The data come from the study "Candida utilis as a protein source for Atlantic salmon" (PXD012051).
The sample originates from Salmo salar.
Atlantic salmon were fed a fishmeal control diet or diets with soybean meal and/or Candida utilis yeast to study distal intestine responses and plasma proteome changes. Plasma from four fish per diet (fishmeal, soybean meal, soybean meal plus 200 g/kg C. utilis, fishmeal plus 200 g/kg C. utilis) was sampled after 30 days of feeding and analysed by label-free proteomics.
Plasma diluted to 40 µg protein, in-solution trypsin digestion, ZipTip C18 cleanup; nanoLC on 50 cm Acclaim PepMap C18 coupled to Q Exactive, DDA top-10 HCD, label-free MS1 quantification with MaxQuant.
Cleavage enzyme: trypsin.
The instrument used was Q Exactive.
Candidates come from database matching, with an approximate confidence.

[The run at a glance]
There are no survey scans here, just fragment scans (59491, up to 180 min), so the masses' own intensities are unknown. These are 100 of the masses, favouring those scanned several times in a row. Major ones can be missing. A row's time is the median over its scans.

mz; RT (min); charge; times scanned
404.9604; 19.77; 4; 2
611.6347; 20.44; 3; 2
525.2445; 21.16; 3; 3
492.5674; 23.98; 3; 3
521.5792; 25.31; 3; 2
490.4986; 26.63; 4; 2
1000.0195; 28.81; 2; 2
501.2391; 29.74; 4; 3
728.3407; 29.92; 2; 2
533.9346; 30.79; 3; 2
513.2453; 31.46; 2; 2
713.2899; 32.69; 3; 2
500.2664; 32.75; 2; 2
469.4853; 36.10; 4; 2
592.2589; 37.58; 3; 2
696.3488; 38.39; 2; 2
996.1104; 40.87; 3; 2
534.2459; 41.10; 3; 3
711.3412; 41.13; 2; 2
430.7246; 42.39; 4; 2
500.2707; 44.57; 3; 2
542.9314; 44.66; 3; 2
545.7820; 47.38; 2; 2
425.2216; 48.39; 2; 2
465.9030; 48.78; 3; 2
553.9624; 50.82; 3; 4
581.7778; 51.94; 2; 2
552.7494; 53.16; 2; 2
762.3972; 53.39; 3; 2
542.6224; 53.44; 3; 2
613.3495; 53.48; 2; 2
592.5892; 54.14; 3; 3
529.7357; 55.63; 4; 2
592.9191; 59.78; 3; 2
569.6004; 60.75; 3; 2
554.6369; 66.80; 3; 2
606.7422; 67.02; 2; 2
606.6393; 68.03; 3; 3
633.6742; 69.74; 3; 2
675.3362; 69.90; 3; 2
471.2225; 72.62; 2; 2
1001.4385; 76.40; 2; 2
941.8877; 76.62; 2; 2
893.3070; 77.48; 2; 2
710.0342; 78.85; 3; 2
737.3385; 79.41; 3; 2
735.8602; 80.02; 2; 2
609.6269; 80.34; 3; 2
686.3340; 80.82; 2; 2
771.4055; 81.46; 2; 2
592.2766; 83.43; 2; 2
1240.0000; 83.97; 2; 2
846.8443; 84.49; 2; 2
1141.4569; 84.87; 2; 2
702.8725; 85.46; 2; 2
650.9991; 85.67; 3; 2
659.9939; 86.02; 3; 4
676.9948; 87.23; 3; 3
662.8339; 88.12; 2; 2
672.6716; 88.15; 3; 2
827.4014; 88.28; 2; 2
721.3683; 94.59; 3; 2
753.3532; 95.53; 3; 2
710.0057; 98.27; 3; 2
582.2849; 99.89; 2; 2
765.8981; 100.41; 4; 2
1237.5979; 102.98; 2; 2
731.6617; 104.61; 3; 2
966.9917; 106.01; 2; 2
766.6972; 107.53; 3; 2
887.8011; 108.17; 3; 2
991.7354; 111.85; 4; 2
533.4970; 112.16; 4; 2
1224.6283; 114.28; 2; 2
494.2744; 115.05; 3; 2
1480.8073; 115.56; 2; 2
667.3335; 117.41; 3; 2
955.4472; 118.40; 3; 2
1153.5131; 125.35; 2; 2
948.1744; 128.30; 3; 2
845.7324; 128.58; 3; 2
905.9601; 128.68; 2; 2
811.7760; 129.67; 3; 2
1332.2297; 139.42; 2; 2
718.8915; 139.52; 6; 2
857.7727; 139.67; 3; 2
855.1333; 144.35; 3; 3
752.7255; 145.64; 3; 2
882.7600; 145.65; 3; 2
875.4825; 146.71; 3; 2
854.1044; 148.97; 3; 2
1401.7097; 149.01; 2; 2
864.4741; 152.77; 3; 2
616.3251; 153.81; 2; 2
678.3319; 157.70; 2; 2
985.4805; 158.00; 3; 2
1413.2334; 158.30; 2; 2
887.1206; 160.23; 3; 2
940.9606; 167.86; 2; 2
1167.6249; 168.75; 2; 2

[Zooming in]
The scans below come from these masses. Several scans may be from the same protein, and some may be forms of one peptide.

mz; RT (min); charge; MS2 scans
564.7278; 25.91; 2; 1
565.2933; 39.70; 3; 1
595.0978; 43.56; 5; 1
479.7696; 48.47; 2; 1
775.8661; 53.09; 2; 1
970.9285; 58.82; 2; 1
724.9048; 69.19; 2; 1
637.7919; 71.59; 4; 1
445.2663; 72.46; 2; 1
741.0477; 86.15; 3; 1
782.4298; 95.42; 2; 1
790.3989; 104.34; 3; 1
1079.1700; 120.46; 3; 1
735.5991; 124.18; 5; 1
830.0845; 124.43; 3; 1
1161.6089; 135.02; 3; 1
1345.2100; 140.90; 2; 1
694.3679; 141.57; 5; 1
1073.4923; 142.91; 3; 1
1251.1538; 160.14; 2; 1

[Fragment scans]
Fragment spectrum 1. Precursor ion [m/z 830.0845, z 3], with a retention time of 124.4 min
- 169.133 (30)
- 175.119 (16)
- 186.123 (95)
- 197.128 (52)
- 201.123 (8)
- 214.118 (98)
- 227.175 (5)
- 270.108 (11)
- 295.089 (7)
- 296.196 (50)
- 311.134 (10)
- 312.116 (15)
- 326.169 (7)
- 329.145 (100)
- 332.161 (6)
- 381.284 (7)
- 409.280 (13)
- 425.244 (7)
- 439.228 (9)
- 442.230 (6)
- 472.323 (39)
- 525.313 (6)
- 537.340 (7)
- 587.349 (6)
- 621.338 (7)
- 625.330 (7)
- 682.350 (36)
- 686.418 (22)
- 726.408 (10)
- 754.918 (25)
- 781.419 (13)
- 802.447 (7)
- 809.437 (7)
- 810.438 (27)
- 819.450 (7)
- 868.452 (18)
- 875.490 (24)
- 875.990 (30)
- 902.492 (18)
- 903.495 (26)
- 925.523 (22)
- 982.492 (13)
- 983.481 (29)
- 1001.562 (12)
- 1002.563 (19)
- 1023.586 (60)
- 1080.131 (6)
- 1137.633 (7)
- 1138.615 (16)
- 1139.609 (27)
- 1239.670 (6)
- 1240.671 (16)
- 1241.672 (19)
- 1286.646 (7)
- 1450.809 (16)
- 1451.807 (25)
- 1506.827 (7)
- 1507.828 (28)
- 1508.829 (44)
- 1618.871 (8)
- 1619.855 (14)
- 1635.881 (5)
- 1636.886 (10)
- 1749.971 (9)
Putative IDs: {"LSMIEVATDGSVFGVNSVGSVYTR": 0.90}
From: Fish-egg lectin isoform X1 (fel, A0ABM3F1X3)
Peak labels: 175.119 is y1 | 201.123 is b2 | 332.161 is b3 | 439.228 is y3 | 625.330 is y5 | 682.350 is y6 | 781.419 is y7 | 868.452 is y8 | 982.492 is y9
Another precursor seems to contribute: NVDLPVVLQGPITHVTDVDAILR [z=3] - 214.118 is b2 | 329.145 is b3 | 442.230 is b4 | 472.323 is y4 | 587.349 is y5 | 686.418 is y6 | 902.492 is y8 | 1001.562 is y9 | 1138.615 is y10 | 1239.670 is y11 | 1506.827 is y14

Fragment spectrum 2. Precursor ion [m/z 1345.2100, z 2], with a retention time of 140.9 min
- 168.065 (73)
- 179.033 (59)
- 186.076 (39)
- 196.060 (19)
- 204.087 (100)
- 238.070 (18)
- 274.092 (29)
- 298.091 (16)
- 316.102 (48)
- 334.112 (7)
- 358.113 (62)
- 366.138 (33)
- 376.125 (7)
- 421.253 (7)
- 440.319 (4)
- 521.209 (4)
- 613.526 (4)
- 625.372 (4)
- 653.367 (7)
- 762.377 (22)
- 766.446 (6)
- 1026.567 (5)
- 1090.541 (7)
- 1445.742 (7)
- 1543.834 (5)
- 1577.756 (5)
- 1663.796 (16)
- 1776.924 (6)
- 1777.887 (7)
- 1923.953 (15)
Putative IDs: {"LTSLTHLFLSMNQLTNLPEDVFR": 0.90}
From: Carboxypeptidase N subunit 2 (zgc:153913, A0A1S3QZ02)
Peak labels: 421.253 is y3 | 653.367 is b6 | 762.377 is y6 | 766.446 is b7 | 1090.541 is y9 | 1445.742 is y12 | 1663.796 is y14 | 1776.924 is y15 | 1923.953 is y16

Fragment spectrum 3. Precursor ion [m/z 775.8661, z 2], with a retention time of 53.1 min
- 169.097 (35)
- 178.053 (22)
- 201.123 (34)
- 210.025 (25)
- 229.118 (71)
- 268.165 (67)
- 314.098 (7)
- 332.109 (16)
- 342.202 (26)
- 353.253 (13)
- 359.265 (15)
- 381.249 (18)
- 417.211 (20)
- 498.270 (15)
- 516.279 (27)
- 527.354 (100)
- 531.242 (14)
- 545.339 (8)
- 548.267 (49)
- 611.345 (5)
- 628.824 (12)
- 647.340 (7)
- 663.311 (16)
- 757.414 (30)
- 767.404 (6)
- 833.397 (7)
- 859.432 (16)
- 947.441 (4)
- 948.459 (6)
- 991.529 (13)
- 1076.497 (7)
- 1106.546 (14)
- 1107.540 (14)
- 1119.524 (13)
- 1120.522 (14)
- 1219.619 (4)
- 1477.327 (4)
Putative IDs: {"DTDIDAYPDEKLR": 0.90}
From: Thrombospondin-4a (thbs4a, A0A1S3PF42)
Peak labels: 314.098 is b3-H2O | 332.109 is b3 | 545.339 is y4 | 757.414 is y6 | 991.529 is y8 | 1106.546 is y9 | 1107.540 is y9+i | 1219.619 is y10

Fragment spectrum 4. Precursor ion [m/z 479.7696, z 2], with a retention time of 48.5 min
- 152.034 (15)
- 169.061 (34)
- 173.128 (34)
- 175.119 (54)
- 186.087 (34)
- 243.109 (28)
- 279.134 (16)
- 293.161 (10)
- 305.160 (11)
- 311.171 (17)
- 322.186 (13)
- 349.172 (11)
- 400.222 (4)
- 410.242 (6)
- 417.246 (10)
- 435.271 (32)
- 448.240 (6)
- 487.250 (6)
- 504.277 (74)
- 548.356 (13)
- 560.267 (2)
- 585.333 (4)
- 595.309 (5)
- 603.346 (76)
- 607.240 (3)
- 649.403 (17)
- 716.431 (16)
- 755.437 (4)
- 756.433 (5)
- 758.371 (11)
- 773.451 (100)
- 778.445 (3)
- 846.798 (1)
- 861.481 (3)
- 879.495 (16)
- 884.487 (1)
Putative IDs: {"GQGLVSLER": 0.99}
From: Carboxypeptidase N subunit 2 (zgc:153913, A0A1S3QZ02)
Peak labels: 169.061 is b2-NH3 | 175.119 is y1 | 186.087 is b2 | 243.109 is b3 | 400.222 is y3-NH3 | 417.246 is y3 | 487.250 is y4-NH3 | 504.277 is y4 | 585.333 is y5-H2O | 603.346 is y5 | 716.431 is y6 | 755.437 is y7-H2O | 773.451 is y7 | 884.487 is y8-NH3
Another precursor seems to contribute: VSNKETETIIFR [z=3] - 322.186 is y2 | 435.271 is y3 | 548.356 is y4 | 649.403 is y5 | 778.445 is y6 | 879.495 is y7

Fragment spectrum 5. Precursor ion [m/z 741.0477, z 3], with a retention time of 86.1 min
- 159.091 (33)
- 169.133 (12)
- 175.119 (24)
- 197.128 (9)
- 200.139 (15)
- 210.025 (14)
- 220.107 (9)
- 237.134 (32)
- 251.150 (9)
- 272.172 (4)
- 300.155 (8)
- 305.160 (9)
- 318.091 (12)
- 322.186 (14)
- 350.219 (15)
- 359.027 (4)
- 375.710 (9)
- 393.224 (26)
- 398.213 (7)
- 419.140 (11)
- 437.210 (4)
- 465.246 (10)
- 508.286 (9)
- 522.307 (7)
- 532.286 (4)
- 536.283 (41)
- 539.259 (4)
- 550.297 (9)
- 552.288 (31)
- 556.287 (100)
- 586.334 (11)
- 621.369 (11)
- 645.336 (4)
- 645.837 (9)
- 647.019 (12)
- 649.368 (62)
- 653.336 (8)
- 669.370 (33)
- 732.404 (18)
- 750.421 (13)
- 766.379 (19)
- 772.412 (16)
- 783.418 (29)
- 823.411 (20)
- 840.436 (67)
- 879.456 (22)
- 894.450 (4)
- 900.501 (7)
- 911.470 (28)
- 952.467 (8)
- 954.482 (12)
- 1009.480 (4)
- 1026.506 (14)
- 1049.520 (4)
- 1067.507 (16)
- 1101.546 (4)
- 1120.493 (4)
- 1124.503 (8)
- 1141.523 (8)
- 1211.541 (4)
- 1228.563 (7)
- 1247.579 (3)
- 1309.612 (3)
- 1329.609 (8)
Putative IDs: {"LAHTVDELPAAFGMLTPGHNK selected as M+2": 0.90}
From: Thrombospondin-4a (thbs4a, A0A1S3PF42)
Peak labels: 322.186 is b3 | 398.213 is y3 | 522.307 is b5 | 552.288 is y5 | 653.336 is y6 | 766.379 is b7 | 879.456 is b8 | 911.470 is b18(2+) | 954.482 is y9 | 1009.480 is y19-NH3(2+) | 1101.546 is y10

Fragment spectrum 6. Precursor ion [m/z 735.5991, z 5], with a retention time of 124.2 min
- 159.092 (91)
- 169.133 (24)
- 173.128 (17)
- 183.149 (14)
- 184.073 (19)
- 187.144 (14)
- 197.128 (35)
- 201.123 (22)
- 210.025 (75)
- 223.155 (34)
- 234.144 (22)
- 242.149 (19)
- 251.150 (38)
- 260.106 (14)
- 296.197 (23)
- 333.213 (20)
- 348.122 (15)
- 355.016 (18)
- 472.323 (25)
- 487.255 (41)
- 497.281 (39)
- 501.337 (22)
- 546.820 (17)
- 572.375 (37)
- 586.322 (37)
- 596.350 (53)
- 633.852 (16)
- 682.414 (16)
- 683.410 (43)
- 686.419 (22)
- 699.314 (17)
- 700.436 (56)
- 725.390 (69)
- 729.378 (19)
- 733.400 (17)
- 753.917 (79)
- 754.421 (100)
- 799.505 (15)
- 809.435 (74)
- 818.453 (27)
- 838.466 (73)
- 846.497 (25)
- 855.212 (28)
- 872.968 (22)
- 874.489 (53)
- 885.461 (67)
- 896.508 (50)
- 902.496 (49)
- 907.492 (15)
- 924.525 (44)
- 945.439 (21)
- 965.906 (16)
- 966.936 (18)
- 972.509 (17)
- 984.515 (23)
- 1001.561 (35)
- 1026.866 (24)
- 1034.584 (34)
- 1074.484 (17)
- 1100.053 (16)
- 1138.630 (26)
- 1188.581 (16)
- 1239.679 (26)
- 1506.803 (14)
Putative IDs: {"HITVGPAGIWGVNKDYAIYKYVAGNWVQAAGLLK selected as M+1": 0.45, "HITVGPAGIWGVN[+0.9840]KDYAIYKYVAGNWVQAAGLLK": 0.10, "other": 0.45}
The extra dalton could be deamidation or an isotope peak.
From: Fish-egg lectin isoform X1 (fel, A0ABM3F1X3), if the peptide is right
Peak labels for the first candidate: 159.092 is immonium W | 187.144 is y3(2+) | 223.155 is a2 | 251.150 is b2 | 501.337 is y5 | 572.375 is y6 | 683.410 is y7-NH3 | 700.436 is y7 | 733.400 is b8 | 799.505 is y8

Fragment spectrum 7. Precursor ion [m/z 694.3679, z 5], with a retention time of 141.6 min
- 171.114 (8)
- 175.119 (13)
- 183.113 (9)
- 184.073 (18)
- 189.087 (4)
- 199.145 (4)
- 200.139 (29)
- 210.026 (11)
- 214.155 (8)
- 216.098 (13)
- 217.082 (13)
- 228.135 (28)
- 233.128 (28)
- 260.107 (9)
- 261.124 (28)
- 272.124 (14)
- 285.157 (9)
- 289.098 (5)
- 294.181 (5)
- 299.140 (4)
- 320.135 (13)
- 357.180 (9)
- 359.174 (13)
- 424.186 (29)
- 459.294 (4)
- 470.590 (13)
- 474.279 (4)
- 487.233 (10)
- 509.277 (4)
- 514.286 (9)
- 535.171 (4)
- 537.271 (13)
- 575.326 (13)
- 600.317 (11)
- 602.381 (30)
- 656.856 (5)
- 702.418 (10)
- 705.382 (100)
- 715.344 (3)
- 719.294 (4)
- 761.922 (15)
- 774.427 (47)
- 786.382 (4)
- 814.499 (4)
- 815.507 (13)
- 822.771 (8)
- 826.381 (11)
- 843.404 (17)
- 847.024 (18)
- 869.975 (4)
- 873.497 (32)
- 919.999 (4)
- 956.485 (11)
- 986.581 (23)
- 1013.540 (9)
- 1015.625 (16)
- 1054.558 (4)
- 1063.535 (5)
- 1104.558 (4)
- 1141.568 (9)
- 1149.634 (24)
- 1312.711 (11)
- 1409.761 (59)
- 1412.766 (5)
Putative IDs: {"NLMQIDAGLGQVVATDTSQIPYYLVGDKWIR selected as M+3": 0.99}
From: Fish-egg lectin isoform X1 (fel, A0ABM3F1X3)
Peak labels: 171.114 is internal-GL | 175.119 is y1 | 189.087 is internal-TS | 199.145 is internal-VV | 200.139 is a2 | 216.098 is internal-SQ | 217.082 is internal-TD | 228.135 is b2 | 233.128 is internal-PY-CO | 260.107 is internal-MQ | 261.124 is internal-PY | 272.124 is internal-VGD | 285.157 is internal-GQV | 357.180 is internal-QID | 359.174 is b3 | 424.186 is internal-PYY | 470.590 is y11(3+) | 474.279 is y3 | 487.233 is b4 | 537.271 is internal-IPYY | 575.326 is y9(2+) | 600.317 is b5 | 602.381 is y4 | 656.856 is y10(2+) | 705.382 is y11(2+) | 715.344 is b6 | 761.922 is y12(2+) | 774.427 is y6 | 786.382 is b7 | 826.381 is b8-NH3 | 843.404 is b8 | 873.497 is y7 | 919.999 is y15(2+) | 956.485 is b9 | 986.581 is y8 | 1141.568 is b11 | 1149.634 is y9 | 1312.711 is y10 | 1409.761 is y11

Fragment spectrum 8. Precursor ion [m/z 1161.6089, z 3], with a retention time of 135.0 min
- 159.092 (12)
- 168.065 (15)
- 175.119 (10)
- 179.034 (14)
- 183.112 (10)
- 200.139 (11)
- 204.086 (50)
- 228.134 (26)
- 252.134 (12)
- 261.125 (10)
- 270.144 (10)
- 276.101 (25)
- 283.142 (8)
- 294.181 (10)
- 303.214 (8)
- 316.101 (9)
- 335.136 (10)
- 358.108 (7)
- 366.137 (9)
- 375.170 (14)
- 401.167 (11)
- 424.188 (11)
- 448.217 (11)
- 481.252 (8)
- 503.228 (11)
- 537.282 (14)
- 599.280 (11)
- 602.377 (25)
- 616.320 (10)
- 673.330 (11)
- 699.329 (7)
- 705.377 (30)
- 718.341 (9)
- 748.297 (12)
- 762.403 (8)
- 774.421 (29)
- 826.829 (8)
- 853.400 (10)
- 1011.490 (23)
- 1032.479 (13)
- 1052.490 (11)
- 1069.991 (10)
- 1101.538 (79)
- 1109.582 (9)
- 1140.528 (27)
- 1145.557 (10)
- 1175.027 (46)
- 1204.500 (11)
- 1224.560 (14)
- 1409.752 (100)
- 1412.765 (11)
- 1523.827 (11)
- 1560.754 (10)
Putative IDs: {"NLM[+15.9949]QIDAGLGQVVATDTSQIPYYLVGDKWIR selected as M+2": 0.85, "other": 0.15}
From: Fish-egg lectin isoform X1 (fel, A0ABM3F1X3)
Peak labels: 159.092 is immonium W | 175.119 is y1 | 200.139 is a2 | 228.134 is b2 | 375.170 is b3 | 424.188 is internal-PYY | 503.228 is b4 | 599.280 is b5-NH3 | 602.377 is y4 | 705.377 is y11(2+) | 774.421 is y6 | 1011.490 is b10-H2O | 1140.528 is b11-NH3 | 1409.752 is y11

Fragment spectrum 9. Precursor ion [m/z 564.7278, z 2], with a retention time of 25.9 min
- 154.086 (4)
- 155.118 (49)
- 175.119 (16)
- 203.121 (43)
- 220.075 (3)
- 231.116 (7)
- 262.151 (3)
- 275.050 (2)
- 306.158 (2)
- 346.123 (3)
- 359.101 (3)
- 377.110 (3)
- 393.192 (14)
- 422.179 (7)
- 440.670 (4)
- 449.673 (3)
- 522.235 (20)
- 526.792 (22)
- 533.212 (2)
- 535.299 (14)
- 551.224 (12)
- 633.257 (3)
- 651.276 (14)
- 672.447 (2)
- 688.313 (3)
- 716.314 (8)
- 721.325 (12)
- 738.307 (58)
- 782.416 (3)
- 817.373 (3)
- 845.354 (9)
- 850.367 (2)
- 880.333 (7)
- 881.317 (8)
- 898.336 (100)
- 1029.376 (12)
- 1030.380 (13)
Putative IDs: {"VMC[+57.0215]SEESMR": 0.99}
From: Carboxypeptidase N subunit 2 (zgc:153913, A0A1S3QZ02)
Peak labels: 175.119 is y1 | 203.121 is a2 | 231.116 is b2 | 306.158 is y2 | 346.123 is internal-SEE | 359.101 is internal-C[+57.0215]SE-H2O | 377.110 is internal-C[+57.0215]SE | 393.192 is y3 | 440.670 is y7-H2O(2+) | 449.673 is y7(2+) | 522.235 is y4 | 651.276 is y5 | 738.307 is y6 | 880.333 is y7-H2O | 881.317 is y7-NH3 | 898.336 is y7 | 1029.376 is y8 | 1030.380 is y8+i

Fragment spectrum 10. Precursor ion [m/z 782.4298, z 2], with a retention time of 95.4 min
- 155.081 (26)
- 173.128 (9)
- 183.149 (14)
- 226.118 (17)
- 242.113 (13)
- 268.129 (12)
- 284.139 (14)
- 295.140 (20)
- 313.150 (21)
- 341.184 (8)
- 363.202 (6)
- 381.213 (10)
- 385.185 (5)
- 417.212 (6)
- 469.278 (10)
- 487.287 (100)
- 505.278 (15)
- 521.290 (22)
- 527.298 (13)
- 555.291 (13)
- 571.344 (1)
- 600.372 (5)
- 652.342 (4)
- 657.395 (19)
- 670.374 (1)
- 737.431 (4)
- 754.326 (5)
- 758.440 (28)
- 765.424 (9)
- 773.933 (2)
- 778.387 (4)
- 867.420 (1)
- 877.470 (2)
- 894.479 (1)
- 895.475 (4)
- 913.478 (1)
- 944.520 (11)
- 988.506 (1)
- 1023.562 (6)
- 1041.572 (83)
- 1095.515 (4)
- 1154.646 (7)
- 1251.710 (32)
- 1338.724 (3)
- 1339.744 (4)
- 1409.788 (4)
Putative IDs: {"GPASPLPWTGLPGSVK": 0.99}
From: Fish-egg lectin isoform X1 (fel, A0ABM3F1X3)
Peak labels: 155.081 is b2 | 226.118 is b3 | 242.113 is internal-PGS | 284.139 is internal-PW | 295.140 is b4-H2O | 313.150 is b4 | 341.184 is internal-PGSV | 385.185 is internal-PWT | 469.278 is y5-H2O | 487.287 is y5 | 505.278 is b6-H2O | 521.290 is y10(2+) | 555.291 is internal-PWTGL | 600.372 is y6 | 652.342 is internal-PLPWTG | 657.395 is y7 | 758.440 is y8 | 944.520 is y9 | 1023.562 is y10-H2O | 1041.572 is y10 | 1154.646 is y11 | 1251.710 is y12 | 1409.788 is y14

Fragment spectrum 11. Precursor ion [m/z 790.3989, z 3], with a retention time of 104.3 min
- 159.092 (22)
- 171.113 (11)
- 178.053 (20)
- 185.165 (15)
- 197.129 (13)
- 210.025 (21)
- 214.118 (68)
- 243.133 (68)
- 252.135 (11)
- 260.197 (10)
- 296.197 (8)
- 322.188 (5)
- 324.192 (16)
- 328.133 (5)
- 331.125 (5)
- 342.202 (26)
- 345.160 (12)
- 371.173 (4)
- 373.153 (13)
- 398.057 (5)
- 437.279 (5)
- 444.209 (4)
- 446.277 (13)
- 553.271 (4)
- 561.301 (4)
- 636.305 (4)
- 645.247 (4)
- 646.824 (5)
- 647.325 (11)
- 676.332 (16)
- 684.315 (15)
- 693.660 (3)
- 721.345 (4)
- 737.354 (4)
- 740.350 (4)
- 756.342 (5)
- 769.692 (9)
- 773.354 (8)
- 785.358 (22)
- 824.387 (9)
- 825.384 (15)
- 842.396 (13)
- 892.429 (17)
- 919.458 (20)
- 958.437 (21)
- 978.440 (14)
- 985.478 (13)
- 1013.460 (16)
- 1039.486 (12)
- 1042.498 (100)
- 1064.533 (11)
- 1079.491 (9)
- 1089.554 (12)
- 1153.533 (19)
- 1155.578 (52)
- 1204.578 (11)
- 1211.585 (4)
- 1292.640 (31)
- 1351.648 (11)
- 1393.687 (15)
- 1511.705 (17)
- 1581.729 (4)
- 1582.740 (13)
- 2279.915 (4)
Putative IDs: {"ELVIMTTGMTHLGSITMQYSR": 0.90}
From: Carboxypeptidase N subunit 2 (zgc:153913, A0A1S3QZ02)
Peak labels: 171.113 is internal-LG | 243.133 is b2 | 324.192 is b3-H2O | 342.202 is b3 | 437.279 is b4-H2O | 553.271 is y4 | 646.824 is y11(2+) | 684.315 is y5 | 785.358 is y6 | 892.429 is y16(2+) | 985.478 is y8 | 1042.498 is y9 | 1155.578 is y10 | 1292.640 is y11 | 1393.687 is y12

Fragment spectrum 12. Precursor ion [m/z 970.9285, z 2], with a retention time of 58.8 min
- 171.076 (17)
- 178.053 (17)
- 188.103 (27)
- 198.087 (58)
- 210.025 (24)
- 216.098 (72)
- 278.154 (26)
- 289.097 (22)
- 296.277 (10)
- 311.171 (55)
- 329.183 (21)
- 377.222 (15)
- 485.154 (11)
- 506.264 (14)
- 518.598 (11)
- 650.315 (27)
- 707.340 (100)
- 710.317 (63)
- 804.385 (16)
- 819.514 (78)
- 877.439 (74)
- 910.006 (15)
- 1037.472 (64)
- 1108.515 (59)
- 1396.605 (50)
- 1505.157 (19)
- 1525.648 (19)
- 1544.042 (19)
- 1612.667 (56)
Putative IDs: {"NTISEC[+57.0215]QAC[+57.0215]GLGGSEVMK": 0.99}
From: a variant or close relative of Thrombospondin-4a (thbs4a, A0A1S3PF42)
Peak labels: 188.103 is a2 | 198.087 is b2-H2O | 216.098 is b2 | 278.154 is y2 | 289.097 is internal-C[+57.0215]Q | 311.171 is b3-H2O | 329.183 is b3 | 377.222 is y3 | 506.264 is y4 | 650.315 is y6 | 707.340 is y7 | 877.439 is y9 | 1037.472 is y10 | 1108.515 is y11 | 1396.605 is y13 | 1525.648 is y14 | 1612.667 is y15

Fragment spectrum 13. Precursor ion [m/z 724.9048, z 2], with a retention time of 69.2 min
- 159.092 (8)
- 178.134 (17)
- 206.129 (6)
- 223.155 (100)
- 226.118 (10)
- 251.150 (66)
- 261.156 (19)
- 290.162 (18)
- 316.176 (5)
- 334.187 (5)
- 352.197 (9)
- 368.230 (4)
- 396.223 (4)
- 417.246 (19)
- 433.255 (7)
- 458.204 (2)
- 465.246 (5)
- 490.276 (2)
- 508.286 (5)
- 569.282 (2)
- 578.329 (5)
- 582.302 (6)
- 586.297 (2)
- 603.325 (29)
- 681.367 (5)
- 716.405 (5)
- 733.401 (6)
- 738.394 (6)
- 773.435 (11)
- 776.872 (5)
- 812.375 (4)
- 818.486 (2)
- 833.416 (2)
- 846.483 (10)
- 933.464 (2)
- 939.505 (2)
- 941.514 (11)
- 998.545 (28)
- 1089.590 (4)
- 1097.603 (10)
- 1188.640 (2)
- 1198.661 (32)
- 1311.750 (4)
Putative IDs: {"HITVGPAGIWGVNK": 0.99}
From: Fish-egg lectin isoform X1 (fel, A0ABM3F1X3)
Peak labels: 159.092 is immonium W | 223.155 is a2 | 226.118 is internal-GPA | 251.150 is b2 | 261.156 is y2 | 334.187 is b3-H2O | 352.197 is b3 | 417.246 is y4 | 433.255 is b4-H2O | 490.276 is b5-H2O | 508.286 is b5 | 582.302 is internal-PAGIWG | 586.297 is y5-NH3 | 603.325 is y5 | 716.405 is y6 | 733.401 is b8 | 773.435 is y7 | 818.486 is a9 | 846.483 is b9 | 941.514 is y9 | 998.545 is y10 | 1089.590 is b11 | 1097.603 is y11 | 1188.640 is b12 | 1198.661 is y12 | 1311.750 is y13

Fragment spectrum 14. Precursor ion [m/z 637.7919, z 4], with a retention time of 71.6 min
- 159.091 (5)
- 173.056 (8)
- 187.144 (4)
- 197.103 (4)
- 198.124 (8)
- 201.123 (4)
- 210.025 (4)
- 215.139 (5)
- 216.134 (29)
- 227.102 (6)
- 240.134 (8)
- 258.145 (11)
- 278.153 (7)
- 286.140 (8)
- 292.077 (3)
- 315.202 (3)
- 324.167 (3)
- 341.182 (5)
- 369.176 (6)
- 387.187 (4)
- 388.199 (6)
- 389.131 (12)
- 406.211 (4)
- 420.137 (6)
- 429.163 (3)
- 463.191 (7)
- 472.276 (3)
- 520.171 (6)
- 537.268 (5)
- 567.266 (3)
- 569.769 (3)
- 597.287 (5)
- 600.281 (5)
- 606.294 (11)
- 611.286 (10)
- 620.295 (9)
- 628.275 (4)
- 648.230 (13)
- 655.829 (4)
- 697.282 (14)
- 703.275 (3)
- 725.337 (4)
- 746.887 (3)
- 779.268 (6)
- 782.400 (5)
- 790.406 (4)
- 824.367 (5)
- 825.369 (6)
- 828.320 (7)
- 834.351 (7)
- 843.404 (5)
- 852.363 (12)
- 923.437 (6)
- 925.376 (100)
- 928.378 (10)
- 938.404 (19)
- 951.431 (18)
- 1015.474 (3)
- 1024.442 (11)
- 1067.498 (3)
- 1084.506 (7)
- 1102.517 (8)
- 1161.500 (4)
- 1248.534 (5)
Putative IDs: {"DGITASKPEGTGWSHVPMC[+57.0215]MQMK": 0.99}
From: Fish-egg lectin isoform X1 (fel, A0ABM3F1X3)
Peak labels: 159.091 is immonium W | 173.056 is b2 | 187.144 is internal-IT-CO | 198.124 is internal-SK-H2O | 215.139 is internal-IT | 216.134 is internal-SK | 227.102 is internal-PE | 258.145 is a3 | 278.153 is y2 | 286.140 is b3 | 292.077 is internal-MC[+57.0215] | 324.167 is internal-SHV | 369.176 is b4-H2O | 387.187 is b4 | 388.199 is y3-H2O | 389.131 is internal-PMC[+57.0215] | 406.211 is y3 | 420.137 is internal-C[+57.0215]MQ | 463.191 is y7(2+) | 520.171 is internal-PMC[+57.0215]M | 628.275 is internal-PEGTGW | 648.230 is internal-PMC[+57.0215]MQ | 697.282 is y5 | 779.268 is internal-PMC[+57.0215]MQM | 828.320 is y6 | 925.376 is y7 | 938.404 is y16(2+) | 1024.442 is y8 | 1161.500 is y9 | 1248.534 is y10

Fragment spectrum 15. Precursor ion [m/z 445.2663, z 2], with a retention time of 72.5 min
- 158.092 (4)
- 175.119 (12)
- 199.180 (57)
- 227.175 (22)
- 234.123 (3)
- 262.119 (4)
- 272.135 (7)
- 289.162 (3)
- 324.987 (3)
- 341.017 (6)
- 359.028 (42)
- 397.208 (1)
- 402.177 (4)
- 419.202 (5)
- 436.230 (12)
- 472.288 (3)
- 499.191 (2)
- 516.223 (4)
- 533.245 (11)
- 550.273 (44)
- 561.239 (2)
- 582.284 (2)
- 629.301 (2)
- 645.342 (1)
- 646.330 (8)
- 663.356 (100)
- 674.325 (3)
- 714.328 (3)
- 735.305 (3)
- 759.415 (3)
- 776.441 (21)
Putative IDs: {"LLLNFNR": 0.99}
From: Carboxypeptidase N subunit 2 (zgc:153913, A0A1S3QZ02)
Peak labels: 158.092 is y1-NH3 | 175.119 is y1 | 199.180 is a2 | 227.175 is b2 | 234.123 is internal-NF-CO | 262.119 is internal-NF | 272.135 is y2-NH3 | 289.162 is y2 | 419.202 is y3-NH3 | 436.230 is y3 | 533.245 is y4-NH3 | 550.273 is y4 | 646.330 is y5-NH3 | 663.356 is y5 | 759.415 is y6-NH3 | 776.441 is y6

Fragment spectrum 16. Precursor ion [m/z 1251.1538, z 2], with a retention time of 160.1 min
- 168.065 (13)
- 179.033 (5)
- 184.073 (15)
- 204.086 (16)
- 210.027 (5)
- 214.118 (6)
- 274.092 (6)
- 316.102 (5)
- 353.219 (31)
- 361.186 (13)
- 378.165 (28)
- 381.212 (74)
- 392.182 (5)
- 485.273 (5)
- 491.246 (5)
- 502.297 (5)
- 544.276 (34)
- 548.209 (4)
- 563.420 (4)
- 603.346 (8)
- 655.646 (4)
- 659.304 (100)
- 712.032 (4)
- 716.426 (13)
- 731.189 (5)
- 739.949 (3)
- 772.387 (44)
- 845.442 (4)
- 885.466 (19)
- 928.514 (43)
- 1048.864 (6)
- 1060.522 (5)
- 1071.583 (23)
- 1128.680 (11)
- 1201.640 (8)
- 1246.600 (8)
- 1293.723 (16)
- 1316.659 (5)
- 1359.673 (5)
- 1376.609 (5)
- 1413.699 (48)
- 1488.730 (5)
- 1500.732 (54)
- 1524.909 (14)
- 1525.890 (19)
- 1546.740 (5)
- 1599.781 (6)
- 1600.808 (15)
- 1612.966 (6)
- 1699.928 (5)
Putative IDs: {"QGIVYDLLVSPDC[+57.0215]LPDLTQGGLK": 0.90}
From: Thrombospondin-4a (thbs4a, A0A1S3PF42)
Peak labels: 378.165 is internal-VYD | 381.212 is b4-NH3 | 392.182 is internal-YDL | 485.273 is y5-NH3 | 491.246 is internal-IVYD | 502.297 is y5 | 544.276 is b5-NH3 | 603.346 is y6 | 659.304 is b6-NH3 | 716.426 is y7 | 772.387 is b7-NH3 | 885.466 is b8-NH3 | 928.514 is y9 | 1071.583 is b10-NH3 | 1201.640 is y11 | 1316.659 is y12 | 1413.699 is y13 | 1500.732 is y14 | 1599.781 is y15

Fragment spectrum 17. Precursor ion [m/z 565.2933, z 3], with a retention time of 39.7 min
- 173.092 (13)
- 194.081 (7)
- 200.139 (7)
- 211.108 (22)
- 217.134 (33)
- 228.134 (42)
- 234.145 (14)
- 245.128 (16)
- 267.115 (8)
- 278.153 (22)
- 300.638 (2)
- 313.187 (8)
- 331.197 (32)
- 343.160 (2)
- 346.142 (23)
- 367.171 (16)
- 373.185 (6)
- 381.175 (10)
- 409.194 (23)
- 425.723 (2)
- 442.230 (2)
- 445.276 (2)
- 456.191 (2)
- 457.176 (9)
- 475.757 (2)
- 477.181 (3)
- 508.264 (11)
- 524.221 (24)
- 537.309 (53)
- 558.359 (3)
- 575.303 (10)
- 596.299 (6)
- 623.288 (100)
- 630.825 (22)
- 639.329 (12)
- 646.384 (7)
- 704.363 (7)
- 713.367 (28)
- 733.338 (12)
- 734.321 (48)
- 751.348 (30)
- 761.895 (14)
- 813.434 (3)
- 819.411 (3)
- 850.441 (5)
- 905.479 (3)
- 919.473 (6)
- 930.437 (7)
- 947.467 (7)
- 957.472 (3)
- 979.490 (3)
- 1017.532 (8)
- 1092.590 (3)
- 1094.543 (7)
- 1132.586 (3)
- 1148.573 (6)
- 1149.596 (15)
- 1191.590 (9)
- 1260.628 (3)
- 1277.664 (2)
Putative IDs: {"ATPFQGLEERPHPSK": 0.99}
From: Carboxypeptidase N subunit 2 (zgc:153913, A0A1S3QZ02)
Peak labels: 173.092 is b2 | 234.145 is y2 | 313.187 is y3-H2O | 331.197 is y3 | 425.723 is y7(2+) | 575.303 is y10(2+) | 630.825 is y11-NH3(2+) | 639.329 is y11(2+) | 704.363 is y12-NH3(2+) | 850.441 is y7 | 979.490 is y8 | 1092.590 is y9 | 1132.586 is y10-NH3 | 1149.596 is y10 | 1260.628 is y11-NH3 | 1277.664 is y11

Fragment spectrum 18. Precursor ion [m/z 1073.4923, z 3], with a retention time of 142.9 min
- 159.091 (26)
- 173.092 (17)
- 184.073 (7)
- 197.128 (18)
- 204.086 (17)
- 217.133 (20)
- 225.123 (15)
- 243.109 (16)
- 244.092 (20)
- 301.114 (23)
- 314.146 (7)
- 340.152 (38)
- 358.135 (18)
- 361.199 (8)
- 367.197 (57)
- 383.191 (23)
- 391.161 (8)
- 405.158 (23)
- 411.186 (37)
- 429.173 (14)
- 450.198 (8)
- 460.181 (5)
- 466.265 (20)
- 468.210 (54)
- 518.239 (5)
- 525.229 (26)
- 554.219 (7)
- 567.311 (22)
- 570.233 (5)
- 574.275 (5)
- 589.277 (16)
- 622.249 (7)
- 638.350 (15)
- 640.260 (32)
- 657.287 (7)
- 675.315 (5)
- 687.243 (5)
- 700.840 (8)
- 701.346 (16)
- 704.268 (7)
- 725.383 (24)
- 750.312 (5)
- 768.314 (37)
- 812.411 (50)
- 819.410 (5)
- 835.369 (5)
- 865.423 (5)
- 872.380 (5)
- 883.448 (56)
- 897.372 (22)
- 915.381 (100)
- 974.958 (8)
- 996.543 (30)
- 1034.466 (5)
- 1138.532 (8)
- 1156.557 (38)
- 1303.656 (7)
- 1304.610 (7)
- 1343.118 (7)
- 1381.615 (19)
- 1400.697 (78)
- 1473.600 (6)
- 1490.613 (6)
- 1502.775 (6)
Putative IDs: {"[-17.0265]-QLDAGGDQFVVGANM[+15.9949]NDSPFC[+57.0215]LASSATVGYK": 0.90}
From: a variant or close relative of Fish-egg lectin isoform X1 (fel, A0ABM3F1X3)
Peak labels: 173.092 is internal-AT | 197.128 is a2 | 225.123 is b2 | 243.109 is internal-GAN | 244.092 is internal-DQ | 301.114 is internal-GDQ | 340.152 is b3 | 358.135 is internal-GGDQ | 367.197 is y3 | 383.191 is a4 | 391.161 is internal-DQF | 405.158 is internal-PFC[+57.0215] | 411.186 is b4 | 450.198 is b5-H2O | 466.265 is y4 | 468.210 is b5 | 518.239 is internal-PFC[+57.0215]L | 525.229 is b6 | 567.311 is y5 | 589.277 is internal-PFC[+57.0215]LA | 622.249 is b7-H2O | 638.350 is y6 | 640.260 is b7 | 700.840 is y13(2+) | 725.383 is y7 | 750.312 is b8-H2O | 768.314 is b8 | 812.411 is y8 | 883.448 is y9 | 897.372 is b9-H2O | 915.381 is b9 | 996.543 is y10 | 1156.557 is y11 | 1400.697 is y13

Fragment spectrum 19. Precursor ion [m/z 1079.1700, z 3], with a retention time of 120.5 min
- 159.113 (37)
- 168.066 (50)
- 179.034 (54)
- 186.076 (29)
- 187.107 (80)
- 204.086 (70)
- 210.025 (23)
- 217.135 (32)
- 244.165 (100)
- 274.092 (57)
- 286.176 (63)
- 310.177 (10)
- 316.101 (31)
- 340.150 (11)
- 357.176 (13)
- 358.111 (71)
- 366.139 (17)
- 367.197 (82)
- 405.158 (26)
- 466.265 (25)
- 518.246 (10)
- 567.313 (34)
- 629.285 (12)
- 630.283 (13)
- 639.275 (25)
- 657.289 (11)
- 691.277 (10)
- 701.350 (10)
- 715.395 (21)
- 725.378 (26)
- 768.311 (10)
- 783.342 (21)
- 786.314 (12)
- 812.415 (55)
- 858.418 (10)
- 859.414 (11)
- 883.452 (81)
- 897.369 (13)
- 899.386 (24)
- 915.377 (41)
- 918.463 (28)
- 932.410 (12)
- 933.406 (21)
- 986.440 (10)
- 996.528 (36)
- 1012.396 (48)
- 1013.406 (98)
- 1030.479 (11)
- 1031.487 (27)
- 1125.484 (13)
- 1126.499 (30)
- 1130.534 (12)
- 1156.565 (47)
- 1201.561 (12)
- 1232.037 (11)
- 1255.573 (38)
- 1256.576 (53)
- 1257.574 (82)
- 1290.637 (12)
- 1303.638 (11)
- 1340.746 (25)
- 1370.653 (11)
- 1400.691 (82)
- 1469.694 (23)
Compared with scan 18, this peptide measures about 17.03 Da heavier. Shared peaks include scan 18's y4, y5, y7, y8, y9, y10, y11 and y13. Moved by the same mass: scan 18's b3 to 357.176, b7 to 657.289, b9 to 932.410.
Putative IDs: {"QLDAGGDQFVVGANM[+15.9949]NDSPFC[+57.0215]LASSATVGYK": 0.90}
From: a variant or close relative of Fish-egg lectin isoform X1 (fel, A0ABM3F1X3)
Peak labels: 310.177 is y2 | 340.150 is b3-NH3 | 357.176 is b3 | 367.197 is y3 | 405.158 is internal-PFC[+57.0215] | 466.265 is y4 | 518.246 is internal-PFC[+57.0215]L | 567.313 is y5 | 629.285 is a7 | 639.275 is b7-H2O | 657.289 is b7 | 725.378 is y7 | 768.311 is b8-NH3 | 812.415 is y8 | 883.452 is y9 | 915.377 is b9-NH3 | 932.410 is b9 | 996.528 is y10 | 1031.487 is b10 | 1130.534 is b11 | 1156.565 is y11 | 1303.638 is y12 | 1400.691 is y13 | 1469.694 is y14-H2O

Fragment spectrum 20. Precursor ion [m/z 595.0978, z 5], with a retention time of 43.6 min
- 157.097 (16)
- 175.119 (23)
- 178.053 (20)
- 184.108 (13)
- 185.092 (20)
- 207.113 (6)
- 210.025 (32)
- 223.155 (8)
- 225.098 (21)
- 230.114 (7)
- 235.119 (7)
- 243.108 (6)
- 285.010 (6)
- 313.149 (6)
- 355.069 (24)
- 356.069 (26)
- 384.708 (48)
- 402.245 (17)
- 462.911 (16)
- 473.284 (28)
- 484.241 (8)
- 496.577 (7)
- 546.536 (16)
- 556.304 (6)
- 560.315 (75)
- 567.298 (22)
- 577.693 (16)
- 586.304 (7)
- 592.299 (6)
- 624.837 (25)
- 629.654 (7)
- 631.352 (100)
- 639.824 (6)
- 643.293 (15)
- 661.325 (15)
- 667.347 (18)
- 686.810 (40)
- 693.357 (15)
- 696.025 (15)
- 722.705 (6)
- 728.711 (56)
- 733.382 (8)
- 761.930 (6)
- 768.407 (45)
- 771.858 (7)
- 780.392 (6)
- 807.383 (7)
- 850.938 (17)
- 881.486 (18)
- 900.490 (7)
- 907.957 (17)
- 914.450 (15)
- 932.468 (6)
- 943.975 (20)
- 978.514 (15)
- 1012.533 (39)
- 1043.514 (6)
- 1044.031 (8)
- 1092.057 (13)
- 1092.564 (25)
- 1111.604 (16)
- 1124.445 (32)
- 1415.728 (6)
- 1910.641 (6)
Putative IDs: {"AGTTSFSHPSLADGKEHHVMIHASGLQR": 0.99}
From: Thrombospondin-4a (thbs4a, A0A1S3PF42)
Peak labels: 157.097 is internal-PS-CO | 175.119 is y1 | 185.092 is internal-PS | 225.098 is internal-SH | 230.114 is b3 | 235.119 is internal-HP | 313.149 is b4-H2O | 384.708 is y7(2+) | 473.284 is y4 | 484.241 is internal-PSLAD | 556.304 is y10(2+) | 560.315 is y5 | 567.298 is y15(3+) | 624.837 is y11(2+) | 631.352 is y6 | 693.357 is y12(2+) | 696.025 is y19(3+) | 768.407 is y7 | 881.486 is y8 | 907.957 is y16(2+) | 1012.533 is y9 | 1092.057 is y20(2+) | 1092.564 is y20(2+)+i | 1111.604 is y10

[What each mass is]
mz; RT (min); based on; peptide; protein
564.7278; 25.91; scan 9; VMC[+57.0215]SEESMR; Carboxypeptidase N subunit 2 (A0A1S3QZ02)
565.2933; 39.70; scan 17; ATPFQGLEERPHPSK; Carboxypeptidase N subunit 2 (A0A1S3QZ02)
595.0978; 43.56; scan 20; AGTTSFSHPSLADGKEHHVMIHASGLQR; thbs4a
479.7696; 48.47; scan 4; GQGLVSLER; Carboxypeptidase N subunit 2 (A0A1S3QZ02)
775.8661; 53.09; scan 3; DTDIDAYPDEKLR; thbs4a
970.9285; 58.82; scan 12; NTISEC[+57.0215]QAC[+57.0215]GLGGSEVMK; a variant or close relative of thbs4a
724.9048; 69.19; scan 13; HITVGPAGIWGVNK; fel
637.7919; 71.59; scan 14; DGITASKPEGTGWSHVPMC[+57.0215]MQMK; fel
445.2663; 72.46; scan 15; LLLNFNR; Carboxypeptidase N subunit 2 (A0A1S3QZ02)
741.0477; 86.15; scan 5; LAHTVDELPAAFGMLTPGHNK selected as M+2; thbs4a
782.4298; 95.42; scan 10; GPASPLPWTGLPGSVK; fel
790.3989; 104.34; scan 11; ELVIMTTGMTHLGSITMQYSR; Carboxypeptidase N subunit 2 (A0A1S3QZ02)
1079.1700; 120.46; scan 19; QLDAGGDQFVVGANM[+15.9949]NDSPFC[+57.0215]LASSATVGYK; a variant or close relative of fel
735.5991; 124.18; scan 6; HITVGPAGIWGVNKDYAIYKYVAGNWVQAAGLLK selected as M+1 (only a guess); fel, if the peptide is right
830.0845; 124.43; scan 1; LSMIEVATDGSVFGVNSVGSVYTR; fel
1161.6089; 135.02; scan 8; NLM[+15.9949]QIDAGLGQVVATDTSQIPYYLVGDKWIR selected as M+2; fel
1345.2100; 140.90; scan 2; LTSLTHLFLSMNQLTNLPEDVFR; Carboxypeptidase N subunit 2 (A0A1S3QZ02)
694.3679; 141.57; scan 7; NLMQIDAGLGQVVATDTSQIPYYLVGDKWIR selected as M+3; fel
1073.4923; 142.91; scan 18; [-17.0265]-QLDAGGDQFVVGANM[+15.9949]NDSPFC[+57.0215]LASSATVGYK; a variant or close relative of fel
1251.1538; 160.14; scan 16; QGIVYDLLVSPDC[+57.0215]LPDLTQGGLK; thbs4a

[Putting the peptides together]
- Scans 1, 7, 8, 10, 13, 14, 18 and 19: 6 peptides of Fish-egg lectin isoform X1 (fel, A0ABM3F1X3) or of its close relatives. Scan 6 may belong here too.
- Scans 2, 4, 9, 11, 15 and 17: 6 peptides of Carboxypeptidase N subunit 2 (zgc:153913, A0A1S3QZ02). These scans cover residues 38-46, 58-78, 132-138, 291-313, 436-444 and 459-473 of its 532 residues.
- Scans 3, 5, 12, 16 and 20: 5 peptides of Thrombospondin-4a (thbs4a, A0A1S3PF42) or of its close relatives.